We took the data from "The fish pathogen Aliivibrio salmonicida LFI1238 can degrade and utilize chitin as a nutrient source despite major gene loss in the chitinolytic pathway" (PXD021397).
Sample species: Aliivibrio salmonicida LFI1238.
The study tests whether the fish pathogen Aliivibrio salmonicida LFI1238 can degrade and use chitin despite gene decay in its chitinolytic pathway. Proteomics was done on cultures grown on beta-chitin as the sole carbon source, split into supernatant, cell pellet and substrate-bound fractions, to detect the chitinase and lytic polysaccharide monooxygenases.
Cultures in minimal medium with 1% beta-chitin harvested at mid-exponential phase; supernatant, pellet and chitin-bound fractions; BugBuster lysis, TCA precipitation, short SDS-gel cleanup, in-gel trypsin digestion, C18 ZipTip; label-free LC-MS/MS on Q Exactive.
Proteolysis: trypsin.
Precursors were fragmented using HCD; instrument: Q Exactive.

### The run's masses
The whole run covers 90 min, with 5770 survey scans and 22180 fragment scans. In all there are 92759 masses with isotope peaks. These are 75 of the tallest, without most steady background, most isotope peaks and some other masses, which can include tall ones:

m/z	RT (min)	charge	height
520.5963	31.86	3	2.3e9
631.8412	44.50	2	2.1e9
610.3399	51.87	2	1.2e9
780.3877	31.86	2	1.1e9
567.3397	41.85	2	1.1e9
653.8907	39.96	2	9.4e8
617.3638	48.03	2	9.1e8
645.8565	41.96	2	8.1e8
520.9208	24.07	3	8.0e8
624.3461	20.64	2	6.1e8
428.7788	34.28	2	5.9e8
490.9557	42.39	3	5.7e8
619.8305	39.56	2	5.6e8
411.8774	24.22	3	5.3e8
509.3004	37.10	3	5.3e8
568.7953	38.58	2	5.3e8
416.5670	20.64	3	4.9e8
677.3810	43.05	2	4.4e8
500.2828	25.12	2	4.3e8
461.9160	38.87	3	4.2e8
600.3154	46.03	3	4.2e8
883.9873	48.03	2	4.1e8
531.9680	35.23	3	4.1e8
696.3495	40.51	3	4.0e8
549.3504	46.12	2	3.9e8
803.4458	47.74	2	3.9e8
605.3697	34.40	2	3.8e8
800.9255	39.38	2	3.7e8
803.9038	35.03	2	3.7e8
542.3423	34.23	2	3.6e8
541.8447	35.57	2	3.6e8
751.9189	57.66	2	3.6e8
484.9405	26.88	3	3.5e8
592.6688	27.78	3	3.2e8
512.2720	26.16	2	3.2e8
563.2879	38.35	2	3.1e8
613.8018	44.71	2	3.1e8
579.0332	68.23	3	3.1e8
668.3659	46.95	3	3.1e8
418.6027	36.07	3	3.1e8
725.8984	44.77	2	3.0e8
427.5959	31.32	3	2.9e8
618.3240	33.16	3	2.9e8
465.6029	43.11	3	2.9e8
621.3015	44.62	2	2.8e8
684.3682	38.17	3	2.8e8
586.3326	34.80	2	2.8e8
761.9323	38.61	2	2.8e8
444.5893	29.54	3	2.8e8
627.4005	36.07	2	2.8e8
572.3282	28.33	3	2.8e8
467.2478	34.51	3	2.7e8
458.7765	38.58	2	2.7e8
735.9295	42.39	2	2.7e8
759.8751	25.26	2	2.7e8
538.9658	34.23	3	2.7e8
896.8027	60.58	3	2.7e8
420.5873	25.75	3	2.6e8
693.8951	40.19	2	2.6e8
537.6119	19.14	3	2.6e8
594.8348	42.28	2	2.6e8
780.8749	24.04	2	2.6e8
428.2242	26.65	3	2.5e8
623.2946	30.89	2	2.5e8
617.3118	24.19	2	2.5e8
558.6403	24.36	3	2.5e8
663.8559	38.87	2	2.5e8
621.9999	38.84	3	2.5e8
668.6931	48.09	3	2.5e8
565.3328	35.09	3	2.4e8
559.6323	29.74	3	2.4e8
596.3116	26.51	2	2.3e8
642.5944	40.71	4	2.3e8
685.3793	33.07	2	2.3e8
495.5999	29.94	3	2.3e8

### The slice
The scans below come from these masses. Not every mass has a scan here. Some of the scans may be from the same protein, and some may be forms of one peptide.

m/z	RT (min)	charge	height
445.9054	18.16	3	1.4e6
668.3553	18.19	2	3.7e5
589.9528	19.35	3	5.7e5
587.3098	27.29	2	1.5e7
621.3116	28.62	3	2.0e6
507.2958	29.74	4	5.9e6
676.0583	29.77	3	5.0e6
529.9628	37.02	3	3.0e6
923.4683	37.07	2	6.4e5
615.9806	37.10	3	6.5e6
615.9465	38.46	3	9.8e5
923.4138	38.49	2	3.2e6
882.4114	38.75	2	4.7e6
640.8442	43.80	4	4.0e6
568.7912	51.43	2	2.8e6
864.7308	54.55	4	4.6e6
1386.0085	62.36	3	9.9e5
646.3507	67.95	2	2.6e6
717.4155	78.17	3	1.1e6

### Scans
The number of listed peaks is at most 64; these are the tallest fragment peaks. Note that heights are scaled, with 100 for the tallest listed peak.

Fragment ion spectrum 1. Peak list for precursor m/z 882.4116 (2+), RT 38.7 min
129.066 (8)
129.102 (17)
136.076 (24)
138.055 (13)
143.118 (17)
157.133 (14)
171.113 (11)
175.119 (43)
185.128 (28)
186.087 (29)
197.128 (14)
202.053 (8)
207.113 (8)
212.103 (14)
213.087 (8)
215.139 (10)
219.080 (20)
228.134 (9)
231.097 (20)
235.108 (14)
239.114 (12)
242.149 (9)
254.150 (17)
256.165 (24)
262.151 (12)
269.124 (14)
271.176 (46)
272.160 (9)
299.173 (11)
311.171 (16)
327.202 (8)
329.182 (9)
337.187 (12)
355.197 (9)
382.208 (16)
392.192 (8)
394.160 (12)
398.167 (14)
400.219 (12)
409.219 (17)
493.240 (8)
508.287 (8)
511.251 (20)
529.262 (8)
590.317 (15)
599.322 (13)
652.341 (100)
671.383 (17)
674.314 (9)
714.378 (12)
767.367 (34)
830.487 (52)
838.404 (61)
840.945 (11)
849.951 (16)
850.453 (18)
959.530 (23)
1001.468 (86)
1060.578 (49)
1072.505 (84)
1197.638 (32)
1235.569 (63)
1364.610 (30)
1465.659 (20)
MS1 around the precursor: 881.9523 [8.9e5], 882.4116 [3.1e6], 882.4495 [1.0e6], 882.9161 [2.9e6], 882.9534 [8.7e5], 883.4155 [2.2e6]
Best candidate: AGGLTEYAYADGSVFSR
Confidence: 0.90
Other contenders: -
From: Periplasmic protein involved in polysaccharide export (VSAL_I0277, B6EPI2)
Fragment annotation: 129.066 is b2 | 136.076 is immonium Y | 143.118 is int GL-CO | 171.113 is int GL | 175.119 is y1 | 186.087 is b3 | 197.128 is int LT-H2O | 207.113 is int YA-CO | 213.087 is int TE-H2O | 215.139 is int LT | 228.134 is int GGL | 231.097 is int TE | 235.108 is int YA | 254.150 is int GLT-H2O | 262.151 is y2 | 271.176 is a4 | 272.160 is int GLT | 299.173 is b4 | 329.182 is int GGLT | 382.208 is b5-H2O | 392.192 is y3-NH3 | 394.160 is int TEY | 400.219 is b5 | 409.219 is y3 | 508.287 is y4 | 511.251 is b6-H2O | 529.262 is b6 | 652.341 is y6 | 674.314 is b7-H2O | 767.367 is y7 | 838.404 is y8 | 1001.468 is y9 | 1072.505 is y10 | 1235.569 is y11 | 1364.610 is y12 | 1465.659 is y13
Probable second peptide in the scan: AM[Oxidation]FSLHTEPFNIIAR (2+, m/z 881.95): 219.080 is b2 | 830.487 is y7 | 959.530 is y8 | 1060.578 is y9 | 1197.638 is y10

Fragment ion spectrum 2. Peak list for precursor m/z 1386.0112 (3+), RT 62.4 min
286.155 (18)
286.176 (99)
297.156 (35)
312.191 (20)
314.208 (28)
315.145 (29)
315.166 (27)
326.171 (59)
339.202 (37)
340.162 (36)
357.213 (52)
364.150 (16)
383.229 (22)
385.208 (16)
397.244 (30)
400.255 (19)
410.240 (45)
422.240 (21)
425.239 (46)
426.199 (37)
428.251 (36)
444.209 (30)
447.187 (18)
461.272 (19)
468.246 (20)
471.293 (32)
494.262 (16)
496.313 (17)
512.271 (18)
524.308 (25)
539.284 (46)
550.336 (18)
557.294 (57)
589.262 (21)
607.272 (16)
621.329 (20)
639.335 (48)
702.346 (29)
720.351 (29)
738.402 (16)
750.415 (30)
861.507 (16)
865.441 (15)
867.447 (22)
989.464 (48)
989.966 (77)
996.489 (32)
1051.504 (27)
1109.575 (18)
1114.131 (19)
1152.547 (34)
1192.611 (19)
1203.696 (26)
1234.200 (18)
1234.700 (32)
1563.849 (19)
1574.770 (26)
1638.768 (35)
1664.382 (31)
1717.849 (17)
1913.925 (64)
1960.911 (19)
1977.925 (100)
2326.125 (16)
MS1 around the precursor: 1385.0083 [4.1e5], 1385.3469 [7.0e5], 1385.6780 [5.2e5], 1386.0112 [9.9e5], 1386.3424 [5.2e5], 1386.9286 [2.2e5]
Best candidate: not identified

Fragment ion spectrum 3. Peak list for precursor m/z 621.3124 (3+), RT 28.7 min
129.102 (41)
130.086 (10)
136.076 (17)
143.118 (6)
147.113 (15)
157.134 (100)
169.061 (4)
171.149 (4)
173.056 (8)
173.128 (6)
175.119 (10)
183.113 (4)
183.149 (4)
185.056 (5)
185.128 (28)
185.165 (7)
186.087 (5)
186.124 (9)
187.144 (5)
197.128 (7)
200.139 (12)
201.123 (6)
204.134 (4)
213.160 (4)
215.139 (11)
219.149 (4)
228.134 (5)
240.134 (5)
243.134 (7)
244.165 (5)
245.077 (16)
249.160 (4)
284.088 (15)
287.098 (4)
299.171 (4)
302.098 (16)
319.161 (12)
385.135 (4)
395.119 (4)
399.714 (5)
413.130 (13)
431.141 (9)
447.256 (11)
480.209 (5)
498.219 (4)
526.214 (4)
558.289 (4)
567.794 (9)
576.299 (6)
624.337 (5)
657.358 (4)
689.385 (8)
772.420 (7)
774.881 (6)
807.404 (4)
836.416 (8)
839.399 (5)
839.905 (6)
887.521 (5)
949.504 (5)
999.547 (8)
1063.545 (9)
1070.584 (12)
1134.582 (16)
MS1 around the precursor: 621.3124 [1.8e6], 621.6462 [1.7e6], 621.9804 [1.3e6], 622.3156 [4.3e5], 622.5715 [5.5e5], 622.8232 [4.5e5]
Best candidate: AIEGDEIANLM[Oxidation]LEKGDK
Confidence: 0.99
Other contenders: -
From: Periplasmic protein involved in polysaccharide export (VSAL_I0277, B6EPI2)
Fragment annotation: 129.102 is y1-H2O | 130.086 is y1-NH3 | 147.113 is y1 | 157.134 is a2 | 173.056 is int GD | 185.128 is b2 | 186.087 is int AN | 186.124 is int KG | 200.139 is int NL-CO | 215.139 is int IE-CO | 228.134 is int NL | 243.134 is int IE | 245.077 is int DE | 284.088 is int EGD-H2O | 299.171 is int IAN | 302.098 is int EGD | 319.161 is y3 | 431.141 is int EGDE | 447.256 is y4 | 558.289 is y5-H2O | 567.794 is y10^2+ | 576.299 is y5 | 624.337 is y11^2+ | 689.385 is y6 | 772.420 is y7-CH4SO | 774.881 is y14^2+ | 807.404 is y15-CH4SO^2+ | 836.416 is y7 | 839.399 is y15^2+ | 839.905 is y15^2+ isotope | 949.504 is y8 | 999.547 is y9-CH4SO | 1063.545 is y9 | 1070.584 is y10-CH4SO | 1134.582 is y10

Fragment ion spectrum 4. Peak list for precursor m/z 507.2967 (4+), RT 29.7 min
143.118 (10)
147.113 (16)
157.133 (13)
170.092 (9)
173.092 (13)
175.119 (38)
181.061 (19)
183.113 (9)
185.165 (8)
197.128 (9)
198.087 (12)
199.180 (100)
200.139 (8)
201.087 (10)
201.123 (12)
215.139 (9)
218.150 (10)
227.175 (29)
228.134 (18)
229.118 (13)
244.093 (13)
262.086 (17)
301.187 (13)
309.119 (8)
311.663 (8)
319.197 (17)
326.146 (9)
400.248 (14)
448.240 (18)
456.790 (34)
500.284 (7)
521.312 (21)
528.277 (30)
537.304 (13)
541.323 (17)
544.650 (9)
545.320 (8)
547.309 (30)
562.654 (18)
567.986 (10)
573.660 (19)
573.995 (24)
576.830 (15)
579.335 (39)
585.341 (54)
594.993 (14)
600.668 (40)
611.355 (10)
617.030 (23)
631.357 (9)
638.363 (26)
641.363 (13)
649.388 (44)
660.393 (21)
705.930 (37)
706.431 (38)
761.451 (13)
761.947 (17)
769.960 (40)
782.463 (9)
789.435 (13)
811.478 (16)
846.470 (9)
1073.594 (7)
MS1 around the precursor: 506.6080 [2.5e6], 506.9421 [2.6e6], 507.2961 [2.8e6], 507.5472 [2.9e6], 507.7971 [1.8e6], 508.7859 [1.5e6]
Best candidate: ILNM[Oxidation]QLKQEIGNLALRR
Confidence: 0.99
Other contenders: -
From: Periplasmic protein involved in polysaccharide export (VSAL_I0277, B6EPI2)
Fragment annotation: 175.119 is y1 | 199.180 is a2 | 200.139 is int LN-CO | 227.175 is b2 | 228.134 is int LN | 262.086 is int NM[Oxidation] | 400.248 is y7^2+ | 456.790 is y8^2+ | 521.312 is y9^2+ | 562.654 is y14^3+ | 576.830 is y10-NH3^2+ | 585.341 is y10^2+ | 600.668 is y15^3+ | 638.363 is y16^3+ | 649.388 is y11^2+ | 705.930 is y12^2+ | 706.431 is y12^2+ isotope | 761.451 is y13-NH3^2+ | 761.947 is y13-NH3^2+ isotope | 769.960 is y13^2+ | 782.463 is y7-NH3
Probable second peptide in the scan: LIDQSTAEIVETAK (3+, m/z 506.61): 147.113 is y1 | 218.150 is y2 | 319.197 is y3 | 448.240 is y4 | 547.309 is y5 | 660.393 is y6 | 789.435 is y7

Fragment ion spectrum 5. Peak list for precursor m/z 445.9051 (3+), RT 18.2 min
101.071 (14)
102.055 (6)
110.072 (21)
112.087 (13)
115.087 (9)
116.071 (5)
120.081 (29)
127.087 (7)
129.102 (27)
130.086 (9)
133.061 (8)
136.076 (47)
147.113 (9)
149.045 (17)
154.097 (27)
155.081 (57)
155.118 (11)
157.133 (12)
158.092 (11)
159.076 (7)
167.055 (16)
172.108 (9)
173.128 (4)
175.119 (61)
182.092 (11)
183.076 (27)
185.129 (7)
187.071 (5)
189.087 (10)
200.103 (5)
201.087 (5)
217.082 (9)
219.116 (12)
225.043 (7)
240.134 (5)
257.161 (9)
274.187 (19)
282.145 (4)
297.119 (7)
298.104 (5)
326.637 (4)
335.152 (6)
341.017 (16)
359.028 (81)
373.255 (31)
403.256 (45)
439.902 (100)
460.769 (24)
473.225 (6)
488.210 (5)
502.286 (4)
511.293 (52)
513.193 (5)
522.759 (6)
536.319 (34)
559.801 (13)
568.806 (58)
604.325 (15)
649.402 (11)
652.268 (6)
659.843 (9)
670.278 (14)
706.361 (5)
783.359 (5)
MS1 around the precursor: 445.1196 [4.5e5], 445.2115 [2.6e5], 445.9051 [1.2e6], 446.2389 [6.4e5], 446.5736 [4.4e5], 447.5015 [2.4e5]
Best candidate: QADTDRIYVVR
Confidence: 0.99
Other contenders: -
From: Periplasmic protein involved in polysaccharide export (VSAL_I0277, B6EPI2)
Fragment annotation: 101.071 is a1 | 112.087 is immonium R-NH3 | 136.076 is immonium Y | 158.092 is y1-NH3 | 159.076 is int AD-CO | 172.108 is a2 | 175.119 is y1 | 182.092 is b2-H2O | 183.076 is b2-NH3 | 187.071 is int AD | 189.087 is int DT-CO | 200.103 is b2 | 217.082 is int DT | 257.161 is y2-NH3 | 274.187 is y2 | 297.119 is b3-H2O | 298.104 is b3-NH3 | 335.152 is b6-H2O^2+ | 373.255 is y3 | 403.256 is y6^2+ | 439.902 is precursor-H2O^3+ | 460.769 is y7^2+ | 473.225 is b8-H2O^2+ | 488.210 is int DTDR | 502.286 is y8-H2O^2+ | 511.293 is y8^2+ | 513.193 is b5-H2O | 522.759 is b9-H2O^2+ | 536.319 is y4 | 559.801 is y9-H2O^2+ | 568.806 is y9^2+ | 604.325 is y10^2+ | 649.402 is y5 | 670.278 is b6-NH3 | 783.359 is b7-NH3

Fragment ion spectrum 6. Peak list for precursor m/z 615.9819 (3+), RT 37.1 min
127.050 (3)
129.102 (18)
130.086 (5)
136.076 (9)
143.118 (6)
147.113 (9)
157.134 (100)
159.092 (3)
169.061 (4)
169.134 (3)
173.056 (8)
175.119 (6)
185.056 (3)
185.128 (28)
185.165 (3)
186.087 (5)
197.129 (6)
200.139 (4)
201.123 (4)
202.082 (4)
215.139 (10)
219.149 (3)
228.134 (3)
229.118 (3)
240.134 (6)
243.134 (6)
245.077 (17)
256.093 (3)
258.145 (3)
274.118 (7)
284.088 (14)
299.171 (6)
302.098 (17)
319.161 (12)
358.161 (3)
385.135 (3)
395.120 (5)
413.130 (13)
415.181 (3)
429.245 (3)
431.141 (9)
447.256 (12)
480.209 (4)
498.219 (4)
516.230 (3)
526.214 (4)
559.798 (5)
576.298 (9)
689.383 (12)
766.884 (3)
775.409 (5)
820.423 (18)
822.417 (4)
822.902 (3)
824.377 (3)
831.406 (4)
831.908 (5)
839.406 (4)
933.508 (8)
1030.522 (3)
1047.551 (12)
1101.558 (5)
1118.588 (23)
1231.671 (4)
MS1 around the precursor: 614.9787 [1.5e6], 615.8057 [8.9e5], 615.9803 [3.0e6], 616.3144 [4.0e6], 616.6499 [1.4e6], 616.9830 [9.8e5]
Relative to scan 3, the neutral mass is about 15.99 Da lighter. Recurring here: that scan's b2, y1, y3, y4, y5 and y6. Shifted by that mass, divided by the ion's charge: scan 3's y7 to 820.423, y8 to 933.508, y9 to 1047.551, y10 to 1118.588, y10^2+ to 559.798.
Best candidate: AIEGDEIANLMLEKGDK
Confidence: 0.99
Other contenders: -
From: Periplasmic protein involved in polysaccharide export (VSAL_I0277, B6EPI2)
Fragment annotation: 129.102 is y1-H2O | 130.086 is y1-NH3 | 147.113 is y1 | 157.134 is a2 | 173.056 is int GD | 185.128 is b2 | 186.087 is int AN | 200.139 is int NL-CO | 215.139 is int IE-CO | 228.134 is int NL | 240.134 is int EK-H2O | 243.134 is int IE | 245.077 is int DE | 258.145 is int EK | 284.088 is int EGD-H2O | 299.171 is int IAN | 302.098 is int EGD | 319.161 is y3 | 358.161 is int DEI | 415.181 is int IEGD | 429.245 is y4-H2O | 431.141 is int EGDE | 447.256 is y4 | 559.798 is y10^2+ | 576.298 is y5 | 689.383 is y6 | 766.884 is y14^2+ | 820.423 is y7 | 831.406 is y15^2+ | 831.908 is y15^2+ isotope | 933.508 is y8 | 1030.522 is y9-NH3 | 1047.551 is y9 | 1101.558 is y10-NH3 | 1118.588 is y10 | 1231.671 is y11

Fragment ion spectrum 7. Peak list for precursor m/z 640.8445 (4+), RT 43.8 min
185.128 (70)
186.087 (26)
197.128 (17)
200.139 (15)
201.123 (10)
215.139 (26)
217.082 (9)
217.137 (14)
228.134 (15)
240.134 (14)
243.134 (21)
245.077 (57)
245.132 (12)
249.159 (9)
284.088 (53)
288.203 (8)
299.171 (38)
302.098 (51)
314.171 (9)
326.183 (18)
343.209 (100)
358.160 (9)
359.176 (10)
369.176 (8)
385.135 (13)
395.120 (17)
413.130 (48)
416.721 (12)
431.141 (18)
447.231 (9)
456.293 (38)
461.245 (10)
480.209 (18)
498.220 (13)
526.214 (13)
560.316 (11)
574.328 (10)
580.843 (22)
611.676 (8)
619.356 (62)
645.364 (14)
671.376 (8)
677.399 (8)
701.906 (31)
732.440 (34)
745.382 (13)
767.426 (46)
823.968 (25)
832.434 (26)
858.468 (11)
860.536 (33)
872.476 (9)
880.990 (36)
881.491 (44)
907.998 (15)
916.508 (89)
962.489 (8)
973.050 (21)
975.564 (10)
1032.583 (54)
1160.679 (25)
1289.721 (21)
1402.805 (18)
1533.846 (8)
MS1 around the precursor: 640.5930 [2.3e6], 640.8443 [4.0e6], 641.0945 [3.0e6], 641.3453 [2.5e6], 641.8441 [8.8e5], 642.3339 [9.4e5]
Best candidate: AIEGDEIANLMLEKGDKLYIPAR isolated at M+1
Confidence: 0.99
Other contenders: -
From: Periplasmic protein involved in polysaccharide export (VSAL_I0277, B6EPI2)
Fragment annotation: 185.128 is b2 | 186.087 is int AN | 200.139 is int NL-CO | 215.139 is int IE-CO | 217.082 is int DE-CO | 217.137 is int LM-CO | 228.134 is int NL | 243.134 is int IE | 245.077 is int DE | 245.132 is int LM | 284.088 is int EGD-H2O | 299.171 is int IAN | 302.098 is int EGD | 314.171 is b3 | 326.183 is y3-NH3 | 343.209 is y3 | 358.160 is int DEI | 359.176 is int NLM | 431.141 is int EGDE | 456.293 is y4 | 580.843 is y10^2+ | 619.356 is y5 | 645.364 is y11^2+ | 701.906 is y12^2+ | 732.440 is y6 | 767.426 is y13^2+ | 823.968 is y14^2+ | 860.536 is y7 | 872.476 is y15-NH3^2+ | 880.990 is y15^2+ | 881.491 is y15^2+ isotope | 907.998 is y16-NH3^2+ | 916.508 is y16^2+ | 962.489 is b18-NH3^2+ | 973.050 is y17^2+ | 975.564 is y8 | 1032.583 is y9 | 1160.679 is y10 | 1289.721 is y11 | 1402.805 is y12 | 1533.846 is y13

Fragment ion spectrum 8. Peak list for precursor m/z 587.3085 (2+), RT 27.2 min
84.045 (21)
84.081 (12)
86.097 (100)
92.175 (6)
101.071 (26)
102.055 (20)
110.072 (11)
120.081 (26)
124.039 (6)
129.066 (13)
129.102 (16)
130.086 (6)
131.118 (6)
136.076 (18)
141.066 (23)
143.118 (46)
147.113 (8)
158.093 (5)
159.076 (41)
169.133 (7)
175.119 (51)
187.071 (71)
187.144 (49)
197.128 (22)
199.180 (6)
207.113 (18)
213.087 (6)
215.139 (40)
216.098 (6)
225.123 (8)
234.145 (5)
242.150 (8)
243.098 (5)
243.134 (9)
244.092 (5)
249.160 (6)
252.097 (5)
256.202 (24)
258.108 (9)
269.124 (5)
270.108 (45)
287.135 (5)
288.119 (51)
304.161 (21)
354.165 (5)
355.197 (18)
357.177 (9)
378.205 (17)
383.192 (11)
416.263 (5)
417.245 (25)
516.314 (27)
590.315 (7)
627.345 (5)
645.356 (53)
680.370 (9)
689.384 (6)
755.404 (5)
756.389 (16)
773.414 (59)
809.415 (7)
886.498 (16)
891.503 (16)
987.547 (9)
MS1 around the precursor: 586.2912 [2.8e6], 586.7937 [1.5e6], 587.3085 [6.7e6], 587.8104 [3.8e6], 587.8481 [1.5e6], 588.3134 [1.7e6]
Best candidate: GETLQEVIER
Confidence: 0.99
Other contenders: -
From: Periplasmic protein involved in polysaccharide export (VSAL_I0277, B6EPI2)
Fragment annotation: 84.045 is immonium E-H2O | 86.097 is immonium L/I | 101.071 is immonium Q | 102.055 is immonium E | 158.093 is y1-NH3 | 159.076 is a2 | 175.119 is y1 | 187.071 is b2 | 187.144 is int TL-CO | 197.128 is int TL-H2O | 215.139 is int TL | 225.123 is int IE-H2O | 242.150 is int LQ | 243.134 is int IE | 258.108 is int QE | 270.108 is b3-H2O | 287.135 is y2-NH3 | 288.119 is b3 | 304.161 is y2 | 357.177 is int QEV | 378.205 is y6-H2O^2+ | 383.192 is b4-H2O | 417.245 is y3 | 516.314 is y4 | 627.345 is y5-H2O | 645.356 is y5 | 755.404 is y6-H2O | 756.389 is y6-NH3 | 773.414 is y6 | 886.498 is y7 | 987.547 is y8
Probable second peptide in the scan: GASFETYAGIR (2+, m/z 586.29): 129.066 is b2 | 216.098 is b3 | 416.263 is y4 | 680.370 is y6 | 809.415 is y7

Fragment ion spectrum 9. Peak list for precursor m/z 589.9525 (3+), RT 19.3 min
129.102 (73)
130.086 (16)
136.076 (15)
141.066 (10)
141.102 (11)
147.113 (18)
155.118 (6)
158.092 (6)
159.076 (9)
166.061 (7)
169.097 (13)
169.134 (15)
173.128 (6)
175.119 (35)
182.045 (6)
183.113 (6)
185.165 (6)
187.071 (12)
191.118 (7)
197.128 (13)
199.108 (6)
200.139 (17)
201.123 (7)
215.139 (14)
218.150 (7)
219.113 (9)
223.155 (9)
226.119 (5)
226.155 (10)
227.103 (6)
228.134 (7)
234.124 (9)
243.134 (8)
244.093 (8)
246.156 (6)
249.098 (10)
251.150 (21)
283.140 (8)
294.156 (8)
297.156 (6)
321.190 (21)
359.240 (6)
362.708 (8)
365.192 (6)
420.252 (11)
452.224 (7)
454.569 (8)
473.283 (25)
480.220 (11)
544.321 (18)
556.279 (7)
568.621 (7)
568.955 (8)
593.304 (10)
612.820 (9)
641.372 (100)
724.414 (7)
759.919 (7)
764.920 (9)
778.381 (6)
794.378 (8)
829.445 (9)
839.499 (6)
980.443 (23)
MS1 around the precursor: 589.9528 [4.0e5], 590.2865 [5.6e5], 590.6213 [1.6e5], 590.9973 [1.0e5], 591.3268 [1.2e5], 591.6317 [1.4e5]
Best candidate: ADGVHLGQSDM[Oxidation]PANLAR
Confidence: 0.99
Other contenders: -
From: Thiamine-phosphate synthase (thiE, B6ERB5)
Fragment annotation: 158.092 is y1-NH3 | 159.076 is a2 | 175.119 is y1 | 187.071 is b2 | 244.093 is b3 | 246.156 is y2 | 283.140 is int PAN | 294.156 is int GVH | 297.156 is b6^2+ | 321.190 is y6^2+ | 359.240 is y3 | 452.224 is y8^2+ | 473.283 is y4 | 480.220 is b5 | 544.321 is y5 | 568.621 is precursor-CH4SO^3+ | 568.955 is precursor-CH4SO^3+ isotope | 593.304 is b6 | 641.372 is y6 | 724.414 is y7-CH4SO | 778.381 is b8 | 980.443 is b10

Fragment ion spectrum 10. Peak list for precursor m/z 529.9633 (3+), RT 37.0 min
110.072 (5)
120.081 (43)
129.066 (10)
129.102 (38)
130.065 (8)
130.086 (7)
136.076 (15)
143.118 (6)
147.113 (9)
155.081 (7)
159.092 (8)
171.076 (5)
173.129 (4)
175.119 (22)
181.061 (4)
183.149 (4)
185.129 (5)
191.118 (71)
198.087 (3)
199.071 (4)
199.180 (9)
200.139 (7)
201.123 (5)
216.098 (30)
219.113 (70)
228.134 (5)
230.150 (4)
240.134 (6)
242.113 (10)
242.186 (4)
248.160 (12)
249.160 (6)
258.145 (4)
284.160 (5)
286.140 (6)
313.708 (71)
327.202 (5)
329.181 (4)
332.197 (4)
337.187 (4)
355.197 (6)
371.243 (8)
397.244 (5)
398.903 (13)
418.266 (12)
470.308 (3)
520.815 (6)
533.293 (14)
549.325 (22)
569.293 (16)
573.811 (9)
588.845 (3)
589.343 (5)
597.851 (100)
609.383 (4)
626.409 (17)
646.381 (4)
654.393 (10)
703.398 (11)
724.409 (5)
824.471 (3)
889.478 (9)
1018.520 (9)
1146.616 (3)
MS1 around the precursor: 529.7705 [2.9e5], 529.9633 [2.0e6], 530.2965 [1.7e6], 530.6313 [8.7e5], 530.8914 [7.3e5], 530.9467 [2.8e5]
Best candidate: TNIIKEWGIDGLTK
Confidence: 0.99
Other contenders: -
From: Thiamine-phosphate synthase (thiE, B6ERB5)
Fragment annotation: 129.102 is y1-H2O | 130.086 is y1-NH3 | 147.113 is y1 | 159.092 is immonium W | 198.087 is b2-H2O | 199.071 is b2-NH3 | 201.123 is y4-NH3^2+ | 216.098 is b2 | 230.150 is y2-H2O | 248.160 is y2 | 258.145 is y5-H2O^2+ | 329.181 is b3 | 418.266 is y4 | 533.293 is y5 | 573.811 is y10^2+ | 646.381 is y6 | 703.398 is y7 | 889.478 is y8 | 1018.520 is y9 | 1146.616 is y10

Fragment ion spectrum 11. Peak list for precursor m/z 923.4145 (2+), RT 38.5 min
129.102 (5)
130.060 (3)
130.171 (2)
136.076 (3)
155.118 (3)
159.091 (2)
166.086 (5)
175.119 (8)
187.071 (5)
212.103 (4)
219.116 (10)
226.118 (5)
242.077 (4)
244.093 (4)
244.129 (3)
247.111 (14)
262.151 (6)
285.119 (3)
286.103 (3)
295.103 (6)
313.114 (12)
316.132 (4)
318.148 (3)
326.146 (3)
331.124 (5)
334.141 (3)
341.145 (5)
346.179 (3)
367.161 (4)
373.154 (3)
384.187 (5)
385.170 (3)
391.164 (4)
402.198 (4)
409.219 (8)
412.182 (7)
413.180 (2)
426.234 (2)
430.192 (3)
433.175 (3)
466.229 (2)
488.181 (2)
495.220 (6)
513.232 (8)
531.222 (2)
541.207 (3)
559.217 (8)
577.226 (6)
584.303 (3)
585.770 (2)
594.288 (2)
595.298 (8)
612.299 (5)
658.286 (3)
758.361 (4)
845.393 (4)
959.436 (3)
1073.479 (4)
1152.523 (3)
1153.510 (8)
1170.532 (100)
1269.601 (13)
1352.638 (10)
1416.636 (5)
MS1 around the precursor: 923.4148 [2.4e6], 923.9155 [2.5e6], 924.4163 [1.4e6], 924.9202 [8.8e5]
Best candidate: ADGSVM[Oxidation]VPNNSYWFSR
Confidence: 0.99
Other contenders: -
From: Periplasmic protein involved in polysaccharide export (VSAL_I0277, B6EPI2)
Fragment annotation: 136.076 is immonium Y | 159.091 is immonium W | 175.119 is y1 | 187.071 is b2 | 212.103 is int PN | 219.116 is int VM[Oxidation]-CO | 226.118 is int GSV-H2O | 244.093 is b3 | 244.129 is int GSV | 247.111 is int VM[Oxidation] | 262.151 is y2 | 313.114 is b4-H2O | 316.132 is int SVM[Oxidation]-H2O | 326.146 is int PNN | 331.124 is b4 | 334.141 is int SVM[Oxidation] | 346.179 is int VM[Oxidation]V | 391.164 is int GSVM[Oxidation] | 402.198 is a5 | 409.219 is y3 | 412.182 is b5-H2O | 413.180 is int PNNS | 430.192 is b5 | 513.232 is b6-CH4SO | 559.217 is b6-H2O | 577.226 is b6 | 585.770 is y9^2+ | 595.298 is y4 | 612.299 is b7-CH4SO | 658.286 is b7-H2O | 758.361 is y5 | 845.393 is y6 | 959.436 is y7 | 1073.479 is y8 | 1152.523 is y9-H2O | 1153.510 is y9-NH3 | 1170.532 is y9 | 1269.601 is y10 | 1352.638 is y11-CH4SO | 1416.636 is y11

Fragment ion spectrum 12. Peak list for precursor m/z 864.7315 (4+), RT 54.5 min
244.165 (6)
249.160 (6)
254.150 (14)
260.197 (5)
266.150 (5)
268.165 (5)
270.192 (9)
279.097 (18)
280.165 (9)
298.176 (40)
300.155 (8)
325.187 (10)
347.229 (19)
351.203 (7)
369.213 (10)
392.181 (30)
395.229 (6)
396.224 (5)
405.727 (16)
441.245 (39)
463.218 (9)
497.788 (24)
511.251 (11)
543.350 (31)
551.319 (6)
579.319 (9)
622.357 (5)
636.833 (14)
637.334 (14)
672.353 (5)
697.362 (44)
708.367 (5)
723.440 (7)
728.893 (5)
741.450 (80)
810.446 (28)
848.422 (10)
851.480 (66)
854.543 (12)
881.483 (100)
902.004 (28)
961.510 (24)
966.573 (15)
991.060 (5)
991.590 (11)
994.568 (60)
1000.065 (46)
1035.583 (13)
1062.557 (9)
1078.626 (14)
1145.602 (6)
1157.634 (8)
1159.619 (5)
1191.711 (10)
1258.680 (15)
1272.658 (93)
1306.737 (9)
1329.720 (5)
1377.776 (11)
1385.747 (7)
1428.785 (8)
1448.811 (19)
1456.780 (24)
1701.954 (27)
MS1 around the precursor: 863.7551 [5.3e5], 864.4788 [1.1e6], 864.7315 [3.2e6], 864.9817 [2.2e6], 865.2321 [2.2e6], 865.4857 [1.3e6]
Best candidate: no reliable match

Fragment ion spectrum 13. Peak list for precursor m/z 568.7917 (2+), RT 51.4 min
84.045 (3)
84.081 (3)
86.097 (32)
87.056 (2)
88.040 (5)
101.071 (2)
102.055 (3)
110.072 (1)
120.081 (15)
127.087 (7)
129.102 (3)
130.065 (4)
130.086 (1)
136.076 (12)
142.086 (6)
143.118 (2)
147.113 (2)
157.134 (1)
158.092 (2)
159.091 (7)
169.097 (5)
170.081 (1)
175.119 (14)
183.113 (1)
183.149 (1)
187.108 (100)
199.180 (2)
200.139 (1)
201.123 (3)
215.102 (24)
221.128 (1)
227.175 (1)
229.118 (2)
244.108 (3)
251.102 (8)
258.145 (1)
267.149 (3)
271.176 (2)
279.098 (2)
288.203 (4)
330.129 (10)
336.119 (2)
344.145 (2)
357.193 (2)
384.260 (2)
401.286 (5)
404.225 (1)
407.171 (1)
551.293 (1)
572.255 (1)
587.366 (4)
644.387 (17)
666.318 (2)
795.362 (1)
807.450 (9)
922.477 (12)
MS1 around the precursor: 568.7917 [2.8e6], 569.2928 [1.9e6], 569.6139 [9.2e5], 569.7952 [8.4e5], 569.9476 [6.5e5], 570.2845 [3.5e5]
Best candidate: DVDYGWLLR
Confidence: 0.99
Other contenders: -
From: Cytochrome b (petB, B6ELJ2)
Fragment annotation: 86.097 is immonium L/I | 88.040 is a1 | 136.076 is immonium Y | 158.092 is y1-NH3 | 159.091 is immonium W | 175.119 is y1 | 187.108 is a2 | 199.180 is int LL-CO | 215.102 is b2 | 227.175 is int LL | 244.108 is int GW | 251.102 is int DY-CO | 271.176 is y2-NH3 | 279.098 is int DY | 288.203 is y2 | 330.129 is b3 | 336.119 is int DYG | 357.193 is int GWL | 384.260 is y3-NH3 | 401.286 is y3 | 404.225 is y6^2+ | 407.171 is int YGW | 587.366 is y4 | 644.387 is y5 | 807.450 is y6 | 922.477 is y7
Probable second peptide in the scan: IDDIDLNLEDFTQR (3+, m/z 569.61): 229.118 is b2 | 344.145 is b3 | 551.293 is y4 | 572.255 is b5 | 666.318 is y5 | 795.362 is y6

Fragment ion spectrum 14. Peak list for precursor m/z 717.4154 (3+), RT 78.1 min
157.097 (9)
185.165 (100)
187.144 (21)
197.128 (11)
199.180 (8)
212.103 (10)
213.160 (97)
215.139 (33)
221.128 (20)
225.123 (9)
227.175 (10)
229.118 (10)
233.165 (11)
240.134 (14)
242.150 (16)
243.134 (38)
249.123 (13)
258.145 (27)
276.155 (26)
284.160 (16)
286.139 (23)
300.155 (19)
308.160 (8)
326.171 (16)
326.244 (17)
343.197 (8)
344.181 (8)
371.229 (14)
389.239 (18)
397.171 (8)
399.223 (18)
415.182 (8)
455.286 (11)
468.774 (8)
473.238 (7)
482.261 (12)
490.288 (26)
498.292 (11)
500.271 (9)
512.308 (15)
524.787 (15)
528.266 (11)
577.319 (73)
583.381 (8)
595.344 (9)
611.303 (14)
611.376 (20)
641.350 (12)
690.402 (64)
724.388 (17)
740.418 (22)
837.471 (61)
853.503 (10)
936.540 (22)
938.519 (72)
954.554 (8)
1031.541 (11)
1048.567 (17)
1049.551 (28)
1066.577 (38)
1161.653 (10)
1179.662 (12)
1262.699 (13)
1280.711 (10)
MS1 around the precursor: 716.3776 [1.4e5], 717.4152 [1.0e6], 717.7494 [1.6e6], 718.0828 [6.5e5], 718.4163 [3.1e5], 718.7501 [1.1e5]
Best candidate: no confident match

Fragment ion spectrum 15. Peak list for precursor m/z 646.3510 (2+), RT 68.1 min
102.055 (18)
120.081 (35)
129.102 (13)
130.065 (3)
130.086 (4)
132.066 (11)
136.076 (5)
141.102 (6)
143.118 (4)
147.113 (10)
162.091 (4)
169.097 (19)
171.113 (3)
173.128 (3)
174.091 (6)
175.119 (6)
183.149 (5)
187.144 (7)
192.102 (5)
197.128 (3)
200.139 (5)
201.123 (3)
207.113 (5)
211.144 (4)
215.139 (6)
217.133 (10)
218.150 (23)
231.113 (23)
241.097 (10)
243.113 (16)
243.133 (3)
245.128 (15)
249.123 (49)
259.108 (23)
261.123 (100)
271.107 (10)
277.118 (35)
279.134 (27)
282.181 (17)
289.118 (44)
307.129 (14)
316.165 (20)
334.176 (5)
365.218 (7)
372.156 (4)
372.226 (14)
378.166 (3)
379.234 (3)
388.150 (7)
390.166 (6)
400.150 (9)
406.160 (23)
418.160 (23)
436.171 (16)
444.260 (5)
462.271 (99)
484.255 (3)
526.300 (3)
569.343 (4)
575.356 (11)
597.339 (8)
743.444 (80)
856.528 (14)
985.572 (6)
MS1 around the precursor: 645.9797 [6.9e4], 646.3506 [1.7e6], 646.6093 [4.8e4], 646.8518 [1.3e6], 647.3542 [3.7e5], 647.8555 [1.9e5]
Best candidate: none found

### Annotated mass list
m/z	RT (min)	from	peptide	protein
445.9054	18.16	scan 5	QADTDRIYVVR	Periplasmic protein involved in polysaccharide export (B6EPI2)
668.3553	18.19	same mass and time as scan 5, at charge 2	QADTDRIYVVR	Periplasmic protein involved in polysaccharide export (B6EPI2)
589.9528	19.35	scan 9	ADGVHLGQSDM[Oxidation]PANLAR	thiE
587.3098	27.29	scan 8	GETLQEVIER	Periplasmic protein involved in polysaccharide export (B6EPI2)
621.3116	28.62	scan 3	AIEGDEIANLM[Oxidation]LEKGDK	Periplasmic protein involved in polysaccharide export (B6EPI2)
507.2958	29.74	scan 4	ILNM[Oxidation]QLKQEIGNLALRR	Periplasmic protein involved in polysaccharide export (B6EPI2)
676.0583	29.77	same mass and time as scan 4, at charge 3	ILNM[Oxidation]QLKQEIGNLALRR	Periplasmic protein involved in polysaccharide export (B6EPI2)
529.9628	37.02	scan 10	TNIIKEWGIDGLTK	thiE
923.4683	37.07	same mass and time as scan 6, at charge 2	AIEGDEIANLMLEKGDK	Periplasmic protein involved in polysaccharide export (B6EPI2)
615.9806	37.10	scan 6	AIEGDEIANLMLEKGDK	Periplasmic protein involved in polysaccharide export (B6EPI2)
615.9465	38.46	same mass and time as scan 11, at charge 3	ADGSVM[Oxidation]VPNNSYWFSR	Periplasmic protein involved in polysaccharide export (B6EPI2)
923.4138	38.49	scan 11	ADGSVM[Oxidation]VPNNSYWFSR	Periplasmic protein involved in polysaccharide export (B6EPI2)
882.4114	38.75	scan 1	AGGLTEYAYADGSVFSR	Periplasmic protein involved in polysaccharide export (B6EPI2)
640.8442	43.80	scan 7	AIEGDEIANLMLEKGDKLYIPAR isolated at M+1	Periplasmic protein involved in polysaccharide export (B6EPI2)
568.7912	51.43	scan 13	DVDYGWLLR	petB
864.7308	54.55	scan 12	unknown	-
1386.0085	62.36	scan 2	unknown	-
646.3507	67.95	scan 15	unknown	-
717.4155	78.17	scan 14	unknown	-

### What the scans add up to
- Scans 1, 3, 4, 5, 6, 7, 8 and 11: 7 peptides of Periplasmic protein involved in polysaccharide export (VSAL_I0277, B6EPI2). These scans cover residues 647-673, 686-702, 739-761 and 798-824 of its 869 residues.
- Scans 9 and 10: 2 peptides of Thiamine-phosphate synthase (thiE, B6ERB5). These scans cover residues 79-95 and 137-150 of its 206 residues.